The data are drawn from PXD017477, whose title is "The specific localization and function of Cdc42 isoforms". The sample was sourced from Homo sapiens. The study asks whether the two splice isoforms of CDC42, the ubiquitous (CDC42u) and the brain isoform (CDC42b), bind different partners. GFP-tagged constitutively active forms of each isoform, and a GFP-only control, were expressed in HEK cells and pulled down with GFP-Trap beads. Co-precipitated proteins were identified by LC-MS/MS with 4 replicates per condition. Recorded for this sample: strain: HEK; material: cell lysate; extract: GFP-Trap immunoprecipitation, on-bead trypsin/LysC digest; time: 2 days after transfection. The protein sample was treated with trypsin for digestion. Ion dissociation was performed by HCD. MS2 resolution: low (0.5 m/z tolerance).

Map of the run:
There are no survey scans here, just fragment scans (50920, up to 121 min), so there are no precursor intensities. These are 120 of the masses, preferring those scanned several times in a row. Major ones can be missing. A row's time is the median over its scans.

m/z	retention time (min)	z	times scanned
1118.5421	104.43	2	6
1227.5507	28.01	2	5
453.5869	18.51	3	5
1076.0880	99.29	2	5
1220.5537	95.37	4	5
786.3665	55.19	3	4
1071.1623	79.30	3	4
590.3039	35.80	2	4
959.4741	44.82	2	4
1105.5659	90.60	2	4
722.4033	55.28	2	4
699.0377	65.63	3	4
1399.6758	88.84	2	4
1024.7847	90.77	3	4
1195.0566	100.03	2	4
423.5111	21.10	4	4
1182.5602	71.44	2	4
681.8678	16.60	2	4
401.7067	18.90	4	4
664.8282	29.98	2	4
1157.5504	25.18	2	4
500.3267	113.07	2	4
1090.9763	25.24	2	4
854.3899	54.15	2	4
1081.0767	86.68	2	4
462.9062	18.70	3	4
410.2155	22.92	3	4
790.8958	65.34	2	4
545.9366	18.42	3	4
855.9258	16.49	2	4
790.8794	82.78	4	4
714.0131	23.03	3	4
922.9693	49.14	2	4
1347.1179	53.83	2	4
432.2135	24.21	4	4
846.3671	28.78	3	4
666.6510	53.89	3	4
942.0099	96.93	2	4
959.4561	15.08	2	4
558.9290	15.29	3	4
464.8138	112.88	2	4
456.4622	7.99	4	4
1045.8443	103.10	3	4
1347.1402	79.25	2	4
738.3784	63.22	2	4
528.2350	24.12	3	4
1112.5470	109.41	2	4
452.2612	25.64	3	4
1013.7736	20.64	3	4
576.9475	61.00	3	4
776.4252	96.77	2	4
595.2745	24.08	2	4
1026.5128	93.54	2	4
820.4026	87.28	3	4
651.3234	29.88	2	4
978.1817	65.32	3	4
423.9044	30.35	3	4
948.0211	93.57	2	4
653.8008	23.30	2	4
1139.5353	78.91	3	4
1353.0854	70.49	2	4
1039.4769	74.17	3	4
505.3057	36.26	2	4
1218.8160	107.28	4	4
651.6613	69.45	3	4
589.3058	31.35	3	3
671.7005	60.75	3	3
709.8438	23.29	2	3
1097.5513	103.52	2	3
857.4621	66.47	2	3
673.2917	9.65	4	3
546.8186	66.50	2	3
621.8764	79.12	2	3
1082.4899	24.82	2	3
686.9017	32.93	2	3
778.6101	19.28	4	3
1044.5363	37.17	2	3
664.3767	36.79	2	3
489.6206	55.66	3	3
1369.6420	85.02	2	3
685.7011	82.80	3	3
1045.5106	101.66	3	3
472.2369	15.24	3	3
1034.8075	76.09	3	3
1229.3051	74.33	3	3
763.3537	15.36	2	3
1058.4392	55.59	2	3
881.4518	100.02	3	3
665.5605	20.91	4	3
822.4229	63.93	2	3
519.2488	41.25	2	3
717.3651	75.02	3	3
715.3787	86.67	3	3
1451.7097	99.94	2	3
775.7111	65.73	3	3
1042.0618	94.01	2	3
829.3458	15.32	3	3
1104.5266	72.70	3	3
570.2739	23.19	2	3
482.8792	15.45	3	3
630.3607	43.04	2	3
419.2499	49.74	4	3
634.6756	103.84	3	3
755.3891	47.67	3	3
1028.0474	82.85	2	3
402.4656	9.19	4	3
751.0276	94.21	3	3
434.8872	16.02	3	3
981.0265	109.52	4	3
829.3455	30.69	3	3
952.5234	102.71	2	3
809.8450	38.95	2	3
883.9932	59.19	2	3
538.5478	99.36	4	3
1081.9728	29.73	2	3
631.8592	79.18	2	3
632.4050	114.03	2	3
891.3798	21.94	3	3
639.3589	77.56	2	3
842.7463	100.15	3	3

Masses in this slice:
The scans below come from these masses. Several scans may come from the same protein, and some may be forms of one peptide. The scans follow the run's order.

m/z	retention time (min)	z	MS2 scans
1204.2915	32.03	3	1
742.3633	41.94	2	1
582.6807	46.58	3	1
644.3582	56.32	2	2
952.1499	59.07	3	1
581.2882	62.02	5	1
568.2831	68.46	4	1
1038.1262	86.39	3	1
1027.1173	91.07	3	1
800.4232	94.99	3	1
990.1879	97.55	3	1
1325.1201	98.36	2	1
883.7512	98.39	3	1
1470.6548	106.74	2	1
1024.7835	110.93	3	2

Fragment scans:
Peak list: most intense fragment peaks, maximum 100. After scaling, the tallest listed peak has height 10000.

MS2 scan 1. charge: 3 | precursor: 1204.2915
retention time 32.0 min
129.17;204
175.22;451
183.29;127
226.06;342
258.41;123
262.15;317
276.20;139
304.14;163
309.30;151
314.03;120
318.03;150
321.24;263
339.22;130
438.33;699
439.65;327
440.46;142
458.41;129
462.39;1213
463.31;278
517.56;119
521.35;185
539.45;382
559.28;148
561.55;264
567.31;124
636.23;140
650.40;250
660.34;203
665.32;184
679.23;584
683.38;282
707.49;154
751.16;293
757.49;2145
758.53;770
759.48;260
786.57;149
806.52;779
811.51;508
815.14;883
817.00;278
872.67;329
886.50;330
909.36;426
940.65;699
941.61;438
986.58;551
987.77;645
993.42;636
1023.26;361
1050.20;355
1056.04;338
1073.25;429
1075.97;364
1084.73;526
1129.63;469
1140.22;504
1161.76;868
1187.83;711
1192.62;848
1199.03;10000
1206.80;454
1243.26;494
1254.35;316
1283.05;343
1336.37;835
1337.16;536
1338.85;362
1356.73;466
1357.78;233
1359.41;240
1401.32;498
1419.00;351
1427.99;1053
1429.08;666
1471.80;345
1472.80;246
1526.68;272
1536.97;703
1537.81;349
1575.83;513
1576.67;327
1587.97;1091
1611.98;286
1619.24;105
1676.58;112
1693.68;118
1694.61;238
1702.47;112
Candidates, best first: {"KPLVTGSKEPSITQGNTEDQGSGPSETKPVVSISR": 0.99}
From: Conserved oligomeric Golgi complex subunit 2 (COG2, Q14746)
Assignments: y7 = 757.49, y4 = 462.39, b28^2+ = 1427.99, y16^2+ = 815.14, y34^3+ = 1161.76, y26^2+ = 1336.37, y7 iso1 = 758.53, y23^2+ = 1187.83, y30^2+ = 1536.97, b4 = 438.33, b9 = 940.65, y9 = 986.58, b21^2+ = 1084.73, b8 = 811.51, y13 = 1356.73, y1 = 175.22, b9 iso1 = 941.61, y21^2+ = 1073.25, b5 = 539.45, b2 = 226.06, b20^2+ = 1056.04, y17^2+ = 872.67, y2 = 262.15, b7 = 683.38, y4 iso1 = 463.31, b3-H2O = 321.24, y12^2+ = 650.40, y13 iso1 = 1357.78, y6 = 660.34, b3 = 339.22

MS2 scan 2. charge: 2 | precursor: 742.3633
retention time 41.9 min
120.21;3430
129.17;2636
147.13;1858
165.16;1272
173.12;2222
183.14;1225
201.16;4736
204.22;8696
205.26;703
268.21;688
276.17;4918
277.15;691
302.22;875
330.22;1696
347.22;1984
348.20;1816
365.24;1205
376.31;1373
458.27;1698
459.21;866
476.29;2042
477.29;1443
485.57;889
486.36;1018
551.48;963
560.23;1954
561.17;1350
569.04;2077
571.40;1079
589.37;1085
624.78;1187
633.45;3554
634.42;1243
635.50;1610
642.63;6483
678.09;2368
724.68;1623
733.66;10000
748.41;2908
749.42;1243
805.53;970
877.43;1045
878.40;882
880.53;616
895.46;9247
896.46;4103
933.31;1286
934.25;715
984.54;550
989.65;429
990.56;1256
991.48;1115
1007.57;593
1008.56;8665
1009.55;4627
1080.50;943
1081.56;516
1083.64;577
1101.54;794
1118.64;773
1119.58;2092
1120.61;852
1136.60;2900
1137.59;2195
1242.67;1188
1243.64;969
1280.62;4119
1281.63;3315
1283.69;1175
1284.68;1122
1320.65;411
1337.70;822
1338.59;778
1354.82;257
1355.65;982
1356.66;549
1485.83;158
Candidates, best first: {"EAFQLFDRTGDGK": 0.99}
From: Myosin light polypeptide 6 (MYL6, P60660)
Assignments: p-H2O^2+ = 733.66, y8 = 895.46, y2 = 204.22, y9 = 1008.56, y11^2+ = 642.63, b2 = 201.16, y9 iso1 = 1009.55, b11 = 1280.62, y8 iso1 = 896.46, y6 = 633.45, imm(F) = 120.21, b11 iso1 = 1281.63, y7 = 748.41, y10 = 1136.60, y1-H2O = 129.17, y12^2+ = 678.09, a2 = 173.12, y10 iso1 = 1137.59, y10-NH3 = 1119.58, y10^2+ = 569.04, b4 = 476.29, y1 = 147.13, b3 = 348.20, b4-H2O = 458.27, b3-H2O = 330.22, y5 = 477.29, y4 = 376.31, y9-H2O or b8-NH3 = 990.56, y6 iso1 = 634.42, y7 iso1 = 749.42, b2-H2O = 183.14, y11 = 1283.69, y11 iso1 = 1284.68, b5 = 589.37, b5-H2O = 571.40, y8-H2O = 877.43, y3-NH3 = 302.22, y10-NH3 iso1 = 1120.61, b12 = 1337.70, b12 iso1 = 1338.59, y10-H2O = 1118.64, b8 = 1007.57, b8-H2O = 989.65, b12-NH3 = 1320.65, y12 = 1354.82

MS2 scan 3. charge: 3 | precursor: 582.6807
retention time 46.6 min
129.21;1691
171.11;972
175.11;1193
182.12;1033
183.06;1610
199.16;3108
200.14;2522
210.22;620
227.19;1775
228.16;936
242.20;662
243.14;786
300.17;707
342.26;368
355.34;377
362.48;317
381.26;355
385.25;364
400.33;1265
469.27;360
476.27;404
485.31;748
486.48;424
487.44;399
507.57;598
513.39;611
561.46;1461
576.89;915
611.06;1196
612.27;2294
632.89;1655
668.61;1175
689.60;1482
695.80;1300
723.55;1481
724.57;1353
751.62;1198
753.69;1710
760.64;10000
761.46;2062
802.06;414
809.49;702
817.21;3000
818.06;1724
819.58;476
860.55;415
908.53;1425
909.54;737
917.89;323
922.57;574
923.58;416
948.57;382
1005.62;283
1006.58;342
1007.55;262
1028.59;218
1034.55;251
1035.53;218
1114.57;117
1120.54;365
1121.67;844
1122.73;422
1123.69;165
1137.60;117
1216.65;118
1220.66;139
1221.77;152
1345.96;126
Candidates, best first: {"ILEGLVSSSHPLPLKR": 0.99}
From: Ubiquitin carboxyl-terminal hydrolase 38 (USP38, Q8NB14)
Assignments: y14^2+ = 760.64, a2 = 199.16, y15^2+ = 817.21, b2 = 227.19, y6 = 723.55, y10^2+ = 561.46, y13^2+ = 695.80, b8^2+ = 400.33, y14-H2O^2+ = 751.62, y11^2+ = 611.06, y1 = 175.11, p-H2O^3+ = 576.89, y10 = 1121.67, y4 = 513.39, y14^3+ = 507.57, y10 iso1 = 1122.73, y7 = 860.55, b11 = 1120.54, a4 = 385.25, y6^2+ = 362.48, b10-H2O = 1005.62, y9 = 1034.55, y11 = 1220.66

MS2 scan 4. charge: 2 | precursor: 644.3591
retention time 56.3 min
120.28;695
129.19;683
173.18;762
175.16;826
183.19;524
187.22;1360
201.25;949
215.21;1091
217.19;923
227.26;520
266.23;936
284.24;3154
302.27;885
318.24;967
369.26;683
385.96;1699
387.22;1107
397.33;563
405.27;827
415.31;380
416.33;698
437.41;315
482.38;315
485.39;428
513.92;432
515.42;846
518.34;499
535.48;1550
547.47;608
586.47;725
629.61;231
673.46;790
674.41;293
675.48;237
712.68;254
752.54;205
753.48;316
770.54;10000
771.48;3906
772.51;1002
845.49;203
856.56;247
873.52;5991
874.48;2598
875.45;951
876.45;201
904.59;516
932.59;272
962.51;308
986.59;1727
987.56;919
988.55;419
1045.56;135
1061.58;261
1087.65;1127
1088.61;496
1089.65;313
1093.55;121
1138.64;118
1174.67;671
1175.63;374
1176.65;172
Candidates, best first: {"LSTLCPSAVLQR": 0.90}
From: Cullin-associated NEDD8-dissociated protein 1 (CAND1, Q86VP6)
Assignments: y7 = 770.54, y8 = 873.52, y7 iso1 = 771.48, b3-H2O = 284.24, y8 iso1 = 874.48, y9 = 986.59, y7^2+ = 385.96, y10-H2O^2+ = 535.48, y10 = 1087.65, a4 = 387.22, b2 = 201.25, y9 iso1 = 987.56, b3 = 302.27, y4 = 515.42, y1 = 175.16, y6 = 673.46, a2 = 173.18, y5 = 586.47, y3 = 416.33, y11 = 1174.67, b4-H2O = 397.33, b2-H2O = 183.19, b5 = 518.34, y10 iso1 = 1088.61, b4 = 415.31, y11 iso1 = 1175.63, y7-NH3 = 753.48, y8^2+ = 437.41, y8-NH3 = 856.56, y7-H2O = 752.54

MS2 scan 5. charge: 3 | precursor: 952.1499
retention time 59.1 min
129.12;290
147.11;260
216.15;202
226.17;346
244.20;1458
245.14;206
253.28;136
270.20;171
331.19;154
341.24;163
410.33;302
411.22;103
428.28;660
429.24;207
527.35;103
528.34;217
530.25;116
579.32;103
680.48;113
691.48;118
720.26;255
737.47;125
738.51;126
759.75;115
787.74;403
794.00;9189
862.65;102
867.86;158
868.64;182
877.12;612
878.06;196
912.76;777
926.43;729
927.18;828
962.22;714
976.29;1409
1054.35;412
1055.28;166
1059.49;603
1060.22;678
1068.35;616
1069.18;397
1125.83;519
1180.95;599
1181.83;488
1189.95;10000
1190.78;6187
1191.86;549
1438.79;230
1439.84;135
Candidates, best first: {"NTSSSMEPTAPLVTPPPKGGGDMAVVVSK": 0.60}
From: Tudor and KH domain-containing protein (TDRKH, Q9Y2W6), if the peptide is right
Assignments: y24^2+ = 1189.95, y22^2+ = 1059.49, y1-H2O = 129.12, y1 = 147.11, y15 = 1438.79, y15 iso1 = 1439.84

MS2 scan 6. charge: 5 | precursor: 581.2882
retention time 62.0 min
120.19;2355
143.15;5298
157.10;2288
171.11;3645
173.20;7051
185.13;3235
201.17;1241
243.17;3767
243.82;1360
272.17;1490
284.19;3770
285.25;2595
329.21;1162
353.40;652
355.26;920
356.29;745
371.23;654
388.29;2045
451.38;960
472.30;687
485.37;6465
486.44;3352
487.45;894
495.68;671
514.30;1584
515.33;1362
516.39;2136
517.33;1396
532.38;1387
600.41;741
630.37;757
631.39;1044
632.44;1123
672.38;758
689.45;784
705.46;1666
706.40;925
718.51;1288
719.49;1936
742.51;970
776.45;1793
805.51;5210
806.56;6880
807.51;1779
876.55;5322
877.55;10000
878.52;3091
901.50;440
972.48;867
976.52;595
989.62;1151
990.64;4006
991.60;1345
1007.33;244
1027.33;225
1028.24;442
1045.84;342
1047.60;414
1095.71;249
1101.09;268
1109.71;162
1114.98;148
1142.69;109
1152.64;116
Candidates, best first: unassigned

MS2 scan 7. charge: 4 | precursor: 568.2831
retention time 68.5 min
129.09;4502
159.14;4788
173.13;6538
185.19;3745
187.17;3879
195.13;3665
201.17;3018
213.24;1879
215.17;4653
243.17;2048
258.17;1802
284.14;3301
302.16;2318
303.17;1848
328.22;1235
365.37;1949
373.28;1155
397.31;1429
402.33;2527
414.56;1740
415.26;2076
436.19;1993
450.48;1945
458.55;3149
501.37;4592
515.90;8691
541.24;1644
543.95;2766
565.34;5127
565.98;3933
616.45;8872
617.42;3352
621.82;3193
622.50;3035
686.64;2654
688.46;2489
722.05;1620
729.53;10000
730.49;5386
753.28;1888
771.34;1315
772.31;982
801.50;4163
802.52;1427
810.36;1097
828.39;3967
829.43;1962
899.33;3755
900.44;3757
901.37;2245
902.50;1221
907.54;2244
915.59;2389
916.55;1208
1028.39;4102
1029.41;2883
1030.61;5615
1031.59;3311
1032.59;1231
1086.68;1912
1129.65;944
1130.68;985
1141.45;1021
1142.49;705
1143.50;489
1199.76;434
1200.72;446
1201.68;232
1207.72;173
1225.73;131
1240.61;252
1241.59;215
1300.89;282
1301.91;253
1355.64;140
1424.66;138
Candidates, best first: no confident match

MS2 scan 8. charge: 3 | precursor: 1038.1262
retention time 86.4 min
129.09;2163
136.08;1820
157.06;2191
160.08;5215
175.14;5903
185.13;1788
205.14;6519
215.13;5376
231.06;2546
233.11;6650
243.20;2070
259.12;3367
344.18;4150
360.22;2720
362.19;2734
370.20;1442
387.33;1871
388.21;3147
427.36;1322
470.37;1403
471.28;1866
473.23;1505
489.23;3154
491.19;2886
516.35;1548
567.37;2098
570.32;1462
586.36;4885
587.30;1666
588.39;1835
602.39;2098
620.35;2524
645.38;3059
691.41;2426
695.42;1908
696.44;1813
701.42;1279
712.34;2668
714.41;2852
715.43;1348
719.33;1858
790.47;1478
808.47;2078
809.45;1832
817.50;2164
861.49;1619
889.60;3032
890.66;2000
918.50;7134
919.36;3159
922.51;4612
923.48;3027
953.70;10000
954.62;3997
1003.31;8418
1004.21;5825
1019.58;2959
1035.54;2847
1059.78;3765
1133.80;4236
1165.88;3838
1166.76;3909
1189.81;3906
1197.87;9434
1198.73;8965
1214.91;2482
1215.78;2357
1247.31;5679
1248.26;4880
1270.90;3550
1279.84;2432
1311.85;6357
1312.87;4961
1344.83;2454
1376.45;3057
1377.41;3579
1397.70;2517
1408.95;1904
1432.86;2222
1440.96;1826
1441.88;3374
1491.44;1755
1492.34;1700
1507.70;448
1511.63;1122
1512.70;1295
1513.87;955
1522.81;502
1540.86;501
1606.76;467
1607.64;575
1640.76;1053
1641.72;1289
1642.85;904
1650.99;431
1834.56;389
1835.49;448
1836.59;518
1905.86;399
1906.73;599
Candidates, best first: {"MTEEEVEM[+15.9949]LVAGHEDSNGCINYEELVR": 0.90}
From: a variant or close relative of Myosin light polypeptide 6 (MYL6, P60660)
Assignments: y17^2+ = 953.70, y21^2+ = 1197.87, y18^2+ = 1003.31, b2 = 233.11, a2 = 205.14, y23^2+ = 1311.85, y1 = 175.14, y22^2+ = 1247.31, b2-H2O = 215.13, y7 = 922.51, b3-H2O = 344.18, y19^2+ = 1059.78, y5 = 645.38, y24^2+ = 1376.45, y15^2+ = 889.60, y7 iso1 = 923.48, b4 = 491.19, y8 = 1035.54, b3 = 362.19, b6^2+ = 360.22, b5 = 620.35, y1-H2O = 157.06, y6 = 808.47, y3 = 387.33, b6 = 719.33, y25^2+ = 1440.96, imm(Y) = 136.08, y26^2+ = 1491.44, y4 = 516.35, b4-H2O = 473.23, y6-H2O = 790.47, y3-NH3 = 370.20, y13 iso1 = 1512.70, y14 iso1 = 1641.72, y13 = 1511.63, y14 = 1640.76, y16 iso1 = 1835.49, y17 = 1905.86, y16 = 1834.56

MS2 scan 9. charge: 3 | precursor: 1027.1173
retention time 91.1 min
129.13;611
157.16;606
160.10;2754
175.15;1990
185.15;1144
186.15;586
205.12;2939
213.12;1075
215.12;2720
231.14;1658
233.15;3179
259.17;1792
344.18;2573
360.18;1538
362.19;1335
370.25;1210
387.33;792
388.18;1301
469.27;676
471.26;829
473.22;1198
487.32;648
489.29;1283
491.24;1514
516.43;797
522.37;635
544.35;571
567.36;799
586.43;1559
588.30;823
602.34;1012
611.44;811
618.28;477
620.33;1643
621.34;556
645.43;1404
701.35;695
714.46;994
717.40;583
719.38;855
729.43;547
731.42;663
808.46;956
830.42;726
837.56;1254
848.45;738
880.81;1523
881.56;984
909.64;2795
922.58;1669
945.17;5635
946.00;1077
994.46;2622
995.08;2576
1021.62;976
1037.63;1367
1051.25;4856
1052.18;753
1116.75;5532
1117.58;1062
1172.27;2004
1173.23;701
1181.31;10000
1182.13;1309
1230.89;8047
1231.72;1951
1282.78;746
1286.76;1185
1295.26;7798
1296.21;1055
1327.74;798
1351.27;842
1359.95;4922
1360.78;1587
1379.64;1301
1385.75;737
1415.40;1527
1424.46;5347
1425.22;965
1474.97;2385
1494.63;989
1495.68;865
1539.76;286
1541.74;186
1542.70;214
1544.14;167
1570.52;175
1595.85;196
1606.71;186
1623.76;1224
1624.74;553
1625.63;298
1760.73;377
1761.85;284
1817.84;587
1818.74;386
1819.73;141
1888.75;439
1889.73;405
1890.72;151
Candidates, best first: {"MTEEEVEMLVAGHEDSN[-17.0265]GCINYEELVR": 0.35}
From: a variant or close relative of Myosin light polypeptide 6 (MYL6, P60660), if the peptide is right
Assignments: y21^2+ = 1181.31, y22^2+ = 1230.89, y23^2+ = 1295.26, y17^2+ = 945.17, y20^2+ = 1116.75, y25^2+ = 1424.46, y24^2+ = 1359.95, y19^2+ = 1051.25, b2 = 233.15, a2 = 205.12, y16^2+ = 909.64, b2-H2O = 215.12, y18^2+ = 994.46, b3-H2O = 344.18, y26^2+ = 1474.97, y21-H2O^2+ = 1172.27, y1 = 175.15, y7 = 922.58, b5 = 620.33, y25-H2O^2+ = 1415.40, y15^2+ = 880.81, b4 = 491.24, y5 = 645.43, b3 = 362.19, y12 = 1379.64, y14 = 1623.76, y3-NH3 = 370.25, b4-H2O = 473.22, b5-H2O = 602.34, y13 = 1494.63, y6 = 808.46, y13 iso1 = 1495.68, b6 = 719.38, y4 = 516.43, y3 = 387.33, b23^2+ = 1282.78, b7 = 848.45, b7-H2O = 830.42, y1-H2O = 157.16, y16 = 1817.84, b5 iso1 = 621.34, y14 iso1 = 1624.74, y17 = 1888.75, y17 iso1 = 1889.73, y16 iso1 = 1818.74, y15 = 1760.73, y15 iso1 = 1761.85

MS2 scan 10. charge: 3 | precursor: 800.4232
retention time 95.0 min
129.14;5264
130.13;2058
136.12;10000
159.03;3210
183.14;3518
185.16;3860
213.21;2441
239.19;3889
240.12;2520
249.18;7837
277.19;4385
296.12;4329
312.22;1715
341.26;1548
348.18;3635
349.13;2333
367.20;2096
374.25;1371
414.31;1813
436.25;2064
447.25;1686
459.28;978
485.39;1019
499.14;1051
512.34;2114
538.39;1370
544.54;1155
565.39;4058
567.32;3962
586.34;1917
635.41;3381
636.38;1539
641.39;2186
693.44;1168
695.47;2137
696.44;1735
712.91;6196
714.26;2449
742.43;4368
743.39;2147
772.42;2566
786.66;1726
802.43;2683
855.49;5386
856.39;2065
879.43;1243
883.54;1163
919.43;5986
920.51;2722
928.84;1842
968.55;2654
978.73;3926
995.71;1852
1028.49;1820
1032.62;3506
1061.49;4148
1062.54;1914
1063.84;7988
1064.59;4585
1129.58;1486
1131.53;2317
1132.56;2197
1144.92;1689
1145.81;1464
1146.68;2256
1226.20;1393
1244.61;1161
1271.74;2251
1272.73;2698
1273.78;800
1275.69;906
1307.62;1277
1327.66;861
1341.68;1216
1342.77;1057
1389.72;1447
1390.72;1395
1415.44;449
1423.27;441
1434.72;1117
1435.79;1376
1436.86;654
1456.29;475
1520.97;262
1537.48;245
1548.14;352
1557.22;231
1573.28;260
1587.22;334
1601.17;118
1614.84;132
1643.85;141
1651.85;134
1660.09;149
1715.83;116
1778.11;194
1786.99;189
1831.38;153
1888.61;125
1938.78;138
Candidates, best first: {"EDAVEVLAIDNTSVRNRQIEK": 0.90}
From: Methylmalonyl-CoA mutase, mitochondrial (MMUT, P22033)
Assignments: y1-H2O = 129.14, y9^2+ = 565.39, y18^3+ = 695.47, y15^3+ = 586.34, y16^2+ = 928.84, b8^2+ = 414.31, y9 = 1129.58, y15^2+ = 879.43, y11-NH3 = 1327.66, y14 = 1643.85

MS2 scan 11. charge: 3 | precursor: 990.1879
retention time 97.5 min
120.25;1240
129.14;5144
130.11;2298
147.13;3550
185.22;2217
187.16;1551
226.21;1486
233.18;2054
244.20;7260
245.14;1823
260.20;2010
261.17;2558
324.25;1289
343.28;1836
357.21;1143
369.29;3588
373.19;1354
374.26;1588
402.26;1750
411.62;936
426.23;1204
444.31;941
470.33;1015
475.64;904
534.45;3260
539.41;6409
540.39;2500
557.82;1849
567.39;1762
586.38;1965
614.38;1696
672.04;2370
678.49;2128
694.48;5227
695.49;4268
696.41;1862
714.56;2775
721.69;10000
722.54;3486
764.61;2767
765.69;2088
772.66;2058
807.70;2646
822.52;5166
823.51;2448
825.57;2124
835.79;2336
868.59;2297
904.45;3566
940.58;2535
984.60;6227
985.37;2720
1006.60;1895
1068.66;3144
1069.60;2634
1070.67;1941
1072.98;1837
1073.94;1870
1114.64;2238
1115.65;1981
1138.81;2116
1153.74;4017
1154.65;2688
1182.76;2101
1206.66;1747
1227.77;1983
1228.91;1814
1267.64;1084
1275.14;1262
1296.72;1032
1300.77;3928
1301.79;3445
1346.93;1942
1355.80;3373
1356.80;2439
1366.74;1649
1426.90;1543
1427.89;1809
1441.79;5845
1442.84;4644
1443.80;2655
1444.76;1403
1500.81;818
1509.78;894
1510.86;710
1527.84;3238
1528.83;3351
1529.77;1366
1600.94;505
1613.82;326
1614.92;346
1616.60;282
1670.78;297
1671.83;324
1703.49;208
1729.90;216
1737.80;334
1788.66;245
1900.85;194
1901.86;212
Candidates, best first: {"VIRPLDQPSSFDATPYIKDLFTCTIK": 0.90}
From: Cullin-associated NEDD8-dissociated protein 1 (CAND1, Q86VP6)
Assignments: y12^2+ = 721.69, p-H2O^3+ = 984.60, y12 = 1441.79, b6 = 694.48, b7 = 822.52, y1-H2O = 129.14, y12 iso1 = 1442.84, y23^2+ = 1300.77, b3 = 369.29, y1 = 147.13, b14 iso1 = 1528.83, b14 = 1527.84, y9 = 1068.66, b14^2+ = 764.61, y14^2+ = 807.70, y9 iso1 = 1069.60, y8 = 940.58, b7 iso1 = 823.51, a2 or b3^2+ = 185.22, b12^2+ = 678.49, y7 = 825.57, y2 = 260.20, b9 = 1006.60, y19^2+ = 1073.94, b19^2+ = 1072.98, y3-H2O = 343.28, imm(F) = 120.25, b14-H2O = 1509.78, b14-H2O iso1 = 1510.86, y14 iso1 = 1614.92, y14 = 1613.82, b17 iso1 = 1901.86, b17 = 1900.85

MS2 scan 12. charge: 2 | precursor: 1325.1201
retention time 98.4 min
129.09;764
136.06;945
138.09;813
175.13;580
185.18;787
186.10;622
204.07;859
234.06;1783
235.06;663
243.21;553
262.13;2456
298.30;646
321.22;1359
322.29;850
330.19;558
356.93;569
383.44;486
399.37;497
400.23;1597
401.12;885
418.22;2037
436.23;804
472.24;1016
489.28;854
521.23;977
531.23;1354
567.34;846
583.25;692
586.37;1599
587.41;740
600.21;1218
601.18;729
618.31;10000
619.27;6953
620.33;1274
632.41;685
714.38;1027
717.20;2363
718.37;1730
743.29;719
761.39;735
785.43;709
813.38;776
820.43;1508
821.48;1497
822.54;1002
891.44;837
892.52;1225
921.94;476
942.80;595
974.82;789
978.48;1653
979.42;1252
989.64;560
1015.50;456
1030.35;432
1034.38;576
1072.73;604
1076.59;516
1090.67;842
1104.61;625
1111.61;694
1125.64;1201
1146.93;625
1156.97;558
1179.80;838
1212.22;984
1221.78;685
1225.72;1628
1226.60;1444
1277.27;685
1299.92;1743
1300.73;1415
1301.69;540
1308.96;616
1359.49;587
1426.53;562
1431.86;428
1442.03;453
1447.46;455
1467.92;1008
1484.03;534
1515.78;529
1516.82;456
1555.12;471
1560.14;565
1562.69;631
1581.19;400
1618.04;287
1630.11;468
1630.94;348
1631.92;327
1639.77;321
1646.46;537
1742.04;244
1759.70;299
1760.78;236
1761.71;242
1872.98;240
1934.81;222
Candidates, best first: {"NFSSISAALEDSQSSFSACVPSLSSK": 0.90}
From: Conserved oligomeric Golgi complex subunit 2 (COG2, Q14746)
Assignments: y6 = 618.31, b2 = 262.13, b4-H2O = 418.22, y2 or a2 = 234.06, y10 = 978.48, y8 = 820.43, y3 = 321.22, b5-H2O = 531.23, y10 iso1 = 979.42, y11 = 1125.64, y14^2+ = 714.38, y5 or a5 = 521.23, y9 or b9 = 891.44, b4 = 436.23, y1-H2O = 129.09, b8-NH3 = 761.39

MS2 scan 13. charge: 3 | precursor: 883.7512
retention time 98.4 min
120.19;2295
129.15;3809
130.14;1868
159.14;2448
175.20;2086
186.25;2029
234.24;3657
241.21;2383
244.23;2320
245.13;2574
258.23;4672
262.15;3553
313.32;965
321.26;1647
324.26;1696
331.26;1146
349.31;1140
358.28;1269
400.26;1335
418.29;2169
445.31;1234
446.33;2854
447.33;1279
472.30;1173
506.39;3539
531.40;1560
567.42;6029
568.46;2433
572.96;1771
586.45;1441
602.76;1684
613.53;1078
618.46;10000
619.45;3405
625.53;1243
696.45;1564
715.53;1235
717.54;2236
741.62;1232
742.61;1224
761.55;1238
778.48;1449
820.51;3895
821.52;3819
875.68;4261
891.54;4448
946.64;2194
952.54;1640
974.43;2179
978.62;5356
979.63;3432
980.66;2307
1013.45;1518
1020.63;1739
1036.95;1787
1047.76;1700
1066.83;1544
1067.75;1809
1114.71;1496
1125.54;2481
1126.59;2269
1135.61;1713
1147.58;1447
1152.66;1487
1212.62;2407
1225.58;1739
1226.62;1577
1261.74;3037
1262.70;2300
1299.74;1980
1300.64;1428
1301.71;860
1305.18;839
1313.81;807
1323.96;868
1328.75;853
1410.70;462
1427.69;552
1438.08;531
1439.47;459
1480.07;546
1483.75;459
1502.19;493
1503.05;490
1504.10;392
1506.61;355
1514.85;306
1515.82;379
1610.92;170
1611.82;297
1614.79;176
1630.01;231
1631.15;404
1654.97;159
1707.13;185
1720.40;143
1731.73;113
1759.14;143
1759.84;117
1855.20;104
Same neutral mass as scan 12, in a different charge state and at about the same time. The peaks in common include that scan's b2, y3, y6, y8, y10 and y11.
Candidates, best first: {"NFSSISAALEDSQSSFSACVPSLSSK": 0.90}
From: Conserved oligomeric Golgi complex subunit 2 (COG2, Q14746)
Assignments: y6 = 618.46, y10 = 978.62, y9 or b9 = 891.54, y8 = 820.51, y1-H2O = 129.15, y2 = 234.24, b2 = 262.15, y10 iso1 = 979.63, y6 iso1 = 619.45, y9^2+ or b9^2+ = 446.33, b2-NH3 = 245.13, y11 = 1125.54, y12 = 1212.62, b2-H2O = 244.23, imm(F) = 120.19, y7 = 717.54, b4-H2O = 418.29, b3^2+ = 175.20, y13 = 1299.74, b10 = 1020.63, b11 = 1135.61, y3 = 321.26, b5-H2O = 531.40, b8 = 778.48, y13 iso1 = 1300.64, b3-H2O = 331.26, b3 = 349.31, y14 = 1427.69, y14-NH3 = 1410.70, b15-H2O = 1506.61, y15 = 1514.85, y16-H2O = 1611.82, y16 = 1630.01

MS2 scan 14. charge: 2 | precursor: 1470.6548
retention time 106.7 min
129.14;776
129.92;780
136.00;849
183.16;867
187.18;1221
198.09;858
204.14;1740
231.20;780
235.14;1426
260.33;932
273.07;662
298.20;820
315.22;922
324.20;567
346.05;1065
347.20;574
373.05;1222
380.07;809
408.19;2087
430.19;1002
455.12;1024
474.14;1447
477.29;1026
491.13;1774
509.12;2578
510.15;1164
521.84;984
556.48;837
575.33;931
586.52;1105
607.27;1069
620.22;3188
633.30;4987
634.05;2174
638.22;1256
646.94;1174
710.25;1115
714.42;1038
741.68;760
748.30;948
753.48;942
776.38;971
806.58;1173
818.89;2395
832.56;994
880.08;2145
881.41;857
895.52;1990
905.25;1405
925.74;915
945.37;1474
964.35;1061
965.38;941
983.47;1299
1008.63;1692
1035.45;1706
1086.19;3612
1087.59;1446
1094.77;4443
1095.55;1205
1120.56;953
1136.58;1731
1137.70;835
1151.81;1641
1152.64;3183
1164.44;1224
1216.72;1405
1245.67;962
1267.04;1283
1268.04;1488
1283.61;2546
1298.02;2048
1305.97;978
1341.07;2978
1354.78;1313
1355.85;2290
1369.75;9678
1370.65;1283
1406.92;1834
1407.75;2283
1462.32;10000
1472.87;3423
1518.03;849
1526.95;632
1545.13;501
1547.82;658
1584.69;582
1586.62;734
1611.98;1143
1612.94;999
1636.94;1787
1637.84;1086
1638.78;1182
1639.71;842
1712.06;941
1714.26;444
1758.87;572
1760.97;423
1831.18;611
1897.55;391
Against scan 2, this peptide measures about 1456.58 Da heavier. Recurring here: that scan's y5, y6, y7, y8, y9, y10, y11 and y12.
Candidates, best first: {"[+42.0106]-CDFTEDQTAEFKEAFQLFDRTGDGK": 0.90}
From: Myosin light polypeptide 6 (MYL6, P60660)
Assignments: y6 = 633.30, y19^2+ = 1094.77, b5-H2O = 620.22, b4 = 509.12, y11 = 1283.61, y15^2+ = 880.08, b3 = 408.19, y8 = 895.52, b4-H2O = 491.13, y2 = 204.14, y10 = 1136.58, b9-H2O = 1035.45, y9 = 1008.63, y21^2+ = 1216.72, y12 = 1354.78, y22^2+ = 1267.04, b5 = 638.22, b10-H2O = 1164.44, y2-NH3 = 187.18, y14^2+ = 806.58, b4 iso1 = 510.15, b8-H2O = 964.35, y5 = 477.29, y7 = 748.30, b7 = 881.41, y10 iso1 = 1137.70, a3 = 380.07, y1-H2O = 129.14, b13 = 1586.62, y15 = 1758.87

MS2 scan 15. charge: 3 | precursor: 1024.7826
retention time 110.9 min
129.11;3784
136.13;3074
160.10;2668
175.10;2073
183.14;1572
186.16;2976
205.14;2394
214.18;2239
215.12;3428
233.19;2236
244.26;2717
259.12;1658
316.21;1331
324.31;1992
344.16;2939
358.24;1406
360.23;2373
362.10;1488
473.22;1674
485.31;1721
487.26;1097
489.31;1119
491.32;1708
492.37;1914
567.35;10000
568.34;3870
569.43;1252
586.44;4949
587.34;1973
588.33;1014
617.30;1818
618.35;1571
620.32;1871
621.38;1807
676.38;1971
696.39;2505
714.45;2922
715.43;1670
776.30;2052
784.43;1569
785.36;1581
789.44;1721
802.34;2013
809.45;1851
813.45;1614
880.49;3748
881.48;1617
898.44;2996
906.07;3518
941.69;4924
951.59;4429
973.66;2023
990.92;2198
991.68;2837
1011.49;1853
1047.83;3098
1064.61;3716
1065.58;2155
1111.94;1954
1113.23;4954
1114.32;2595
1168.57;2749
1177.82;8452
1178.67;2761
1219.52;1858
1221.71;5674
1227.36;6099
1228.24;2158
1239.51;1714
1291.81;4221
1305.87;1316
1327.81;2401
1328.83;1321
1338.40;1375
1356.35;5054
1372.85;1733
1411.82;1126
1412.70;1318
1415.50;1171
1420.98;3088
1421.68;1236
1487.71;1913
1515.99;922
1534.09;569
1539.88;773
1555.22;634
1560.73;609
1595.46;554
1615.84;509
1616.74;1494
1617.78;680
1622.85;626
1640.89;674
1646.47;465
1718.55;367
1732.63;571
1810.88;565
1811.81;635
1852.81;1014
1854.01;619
Candidates, best first: {"MTEEEVEMLVAGHEDSNGCINYEAFVR": 0.90}
From: Myosin light polypeptide 6 (MYL6, P60660)
Assignments: y21^2+ = 1177.82, y22^2+ = 1227.36, y24^2+ = 1356.35, y20^2+ = 1113.23, y10^2+ = 586.44, y17^2+ = 941.69, b17^2+ = 951.59, y23^2+ = 1291.81, y16^2+ = 906.07, b2-H2O = 215.12, y19^2+ = 1047.83, y25^2+ = 1420.98, imm(Y) = 136.13, y7 = 898.44, b3-H2O = 344.16, y21-H2O^2+ = 1168.57, a2 = 205.14, b2 = 233.19, y18^2+ = 990.92, y1 = 175.10, y4 = 492.37, y13 = 1487.71, b5 = 620.32, y8 = 1011.49, y12 = 1372.85, b4 = 491.32, b4-H2O = 473.22, y6 = 784.43, y14 = 1616.74, b3 = 362.10, y25-H2O^2+ = 1411.82, y14 iso1 = 1617.78, y16 iso1 = 1811.81, y16 = 1810.88

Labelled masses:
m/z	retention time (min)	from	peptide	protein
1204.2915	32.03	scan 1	KPLVTGSKEPSITQGNTEDQGSGPSETKPVVSISR	COG2
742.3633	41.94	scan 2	EAFQLFDRTGDGK	MYL6
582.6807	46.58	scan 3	ILEGLVSSSHPLPLKR	USP38
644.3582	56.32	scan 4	LSTLCPSAVLQR	CAND1
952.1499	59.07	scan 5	NTSSSMEPTAPLVTPPPKGGGDMAVVVSK (uncertain)	TDRKH, if the peptide is right
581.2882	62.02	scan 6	not assigned	-
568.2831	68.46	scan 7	not assigned	-
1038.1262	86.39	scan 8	MTEEEVEM[+15.9949]LVAGHEDSNGCINYEELVR	a variant or close relative of MYL6
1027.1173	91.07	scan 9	MTEEEVEMLVAGHEDSN[-17.0265]GCINYEELVR (only a guess)	a variant or close relative of MYL6, if the peptide is right
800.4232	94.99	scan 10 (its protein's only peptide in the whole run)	EDAVEVLAIDNTSVRNRQIEK	MMUT (rests on one peptide)
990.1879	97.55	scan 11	VIRPLDQPSSFDATPYIKDLFTCTIK	CAND1
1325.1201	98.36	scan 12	NFSSISAALEDSQSSFSACVPSLSSK	COG2
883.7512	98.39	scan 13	NFSSISAALEDSQSSFSACVPSLSSK	COG2
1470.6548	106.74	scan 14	[+42.0106]-CDFTEDQTAEFKEAFQLFDRTGDGK	MYL6
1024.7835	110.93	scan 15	MTEEEVEMLVAGHEDSNGCINYEAFVR	MYL6

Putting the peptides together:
- Scans 1, 12 and 13: 2 peptides of Conserved oligomeric Golgi complex subunit 2 (COG2, Q14746). These scans cover residues 476-510 and 545-570 of its 738 residues.
- Scans 2, 8, 14 and 15: 4 peptides of Myosin light polypeptide 6 (MYL6, P60660) or of its close relatives. Scan 9 may belong here too.
- Scans 4 and 11: 2 peptides of Cullin-associated NEDD8-dissociated protein 1 (CAND1, Q86VP6). These scans cover residues 549-574 and 1130-1141 of its 1230 residues.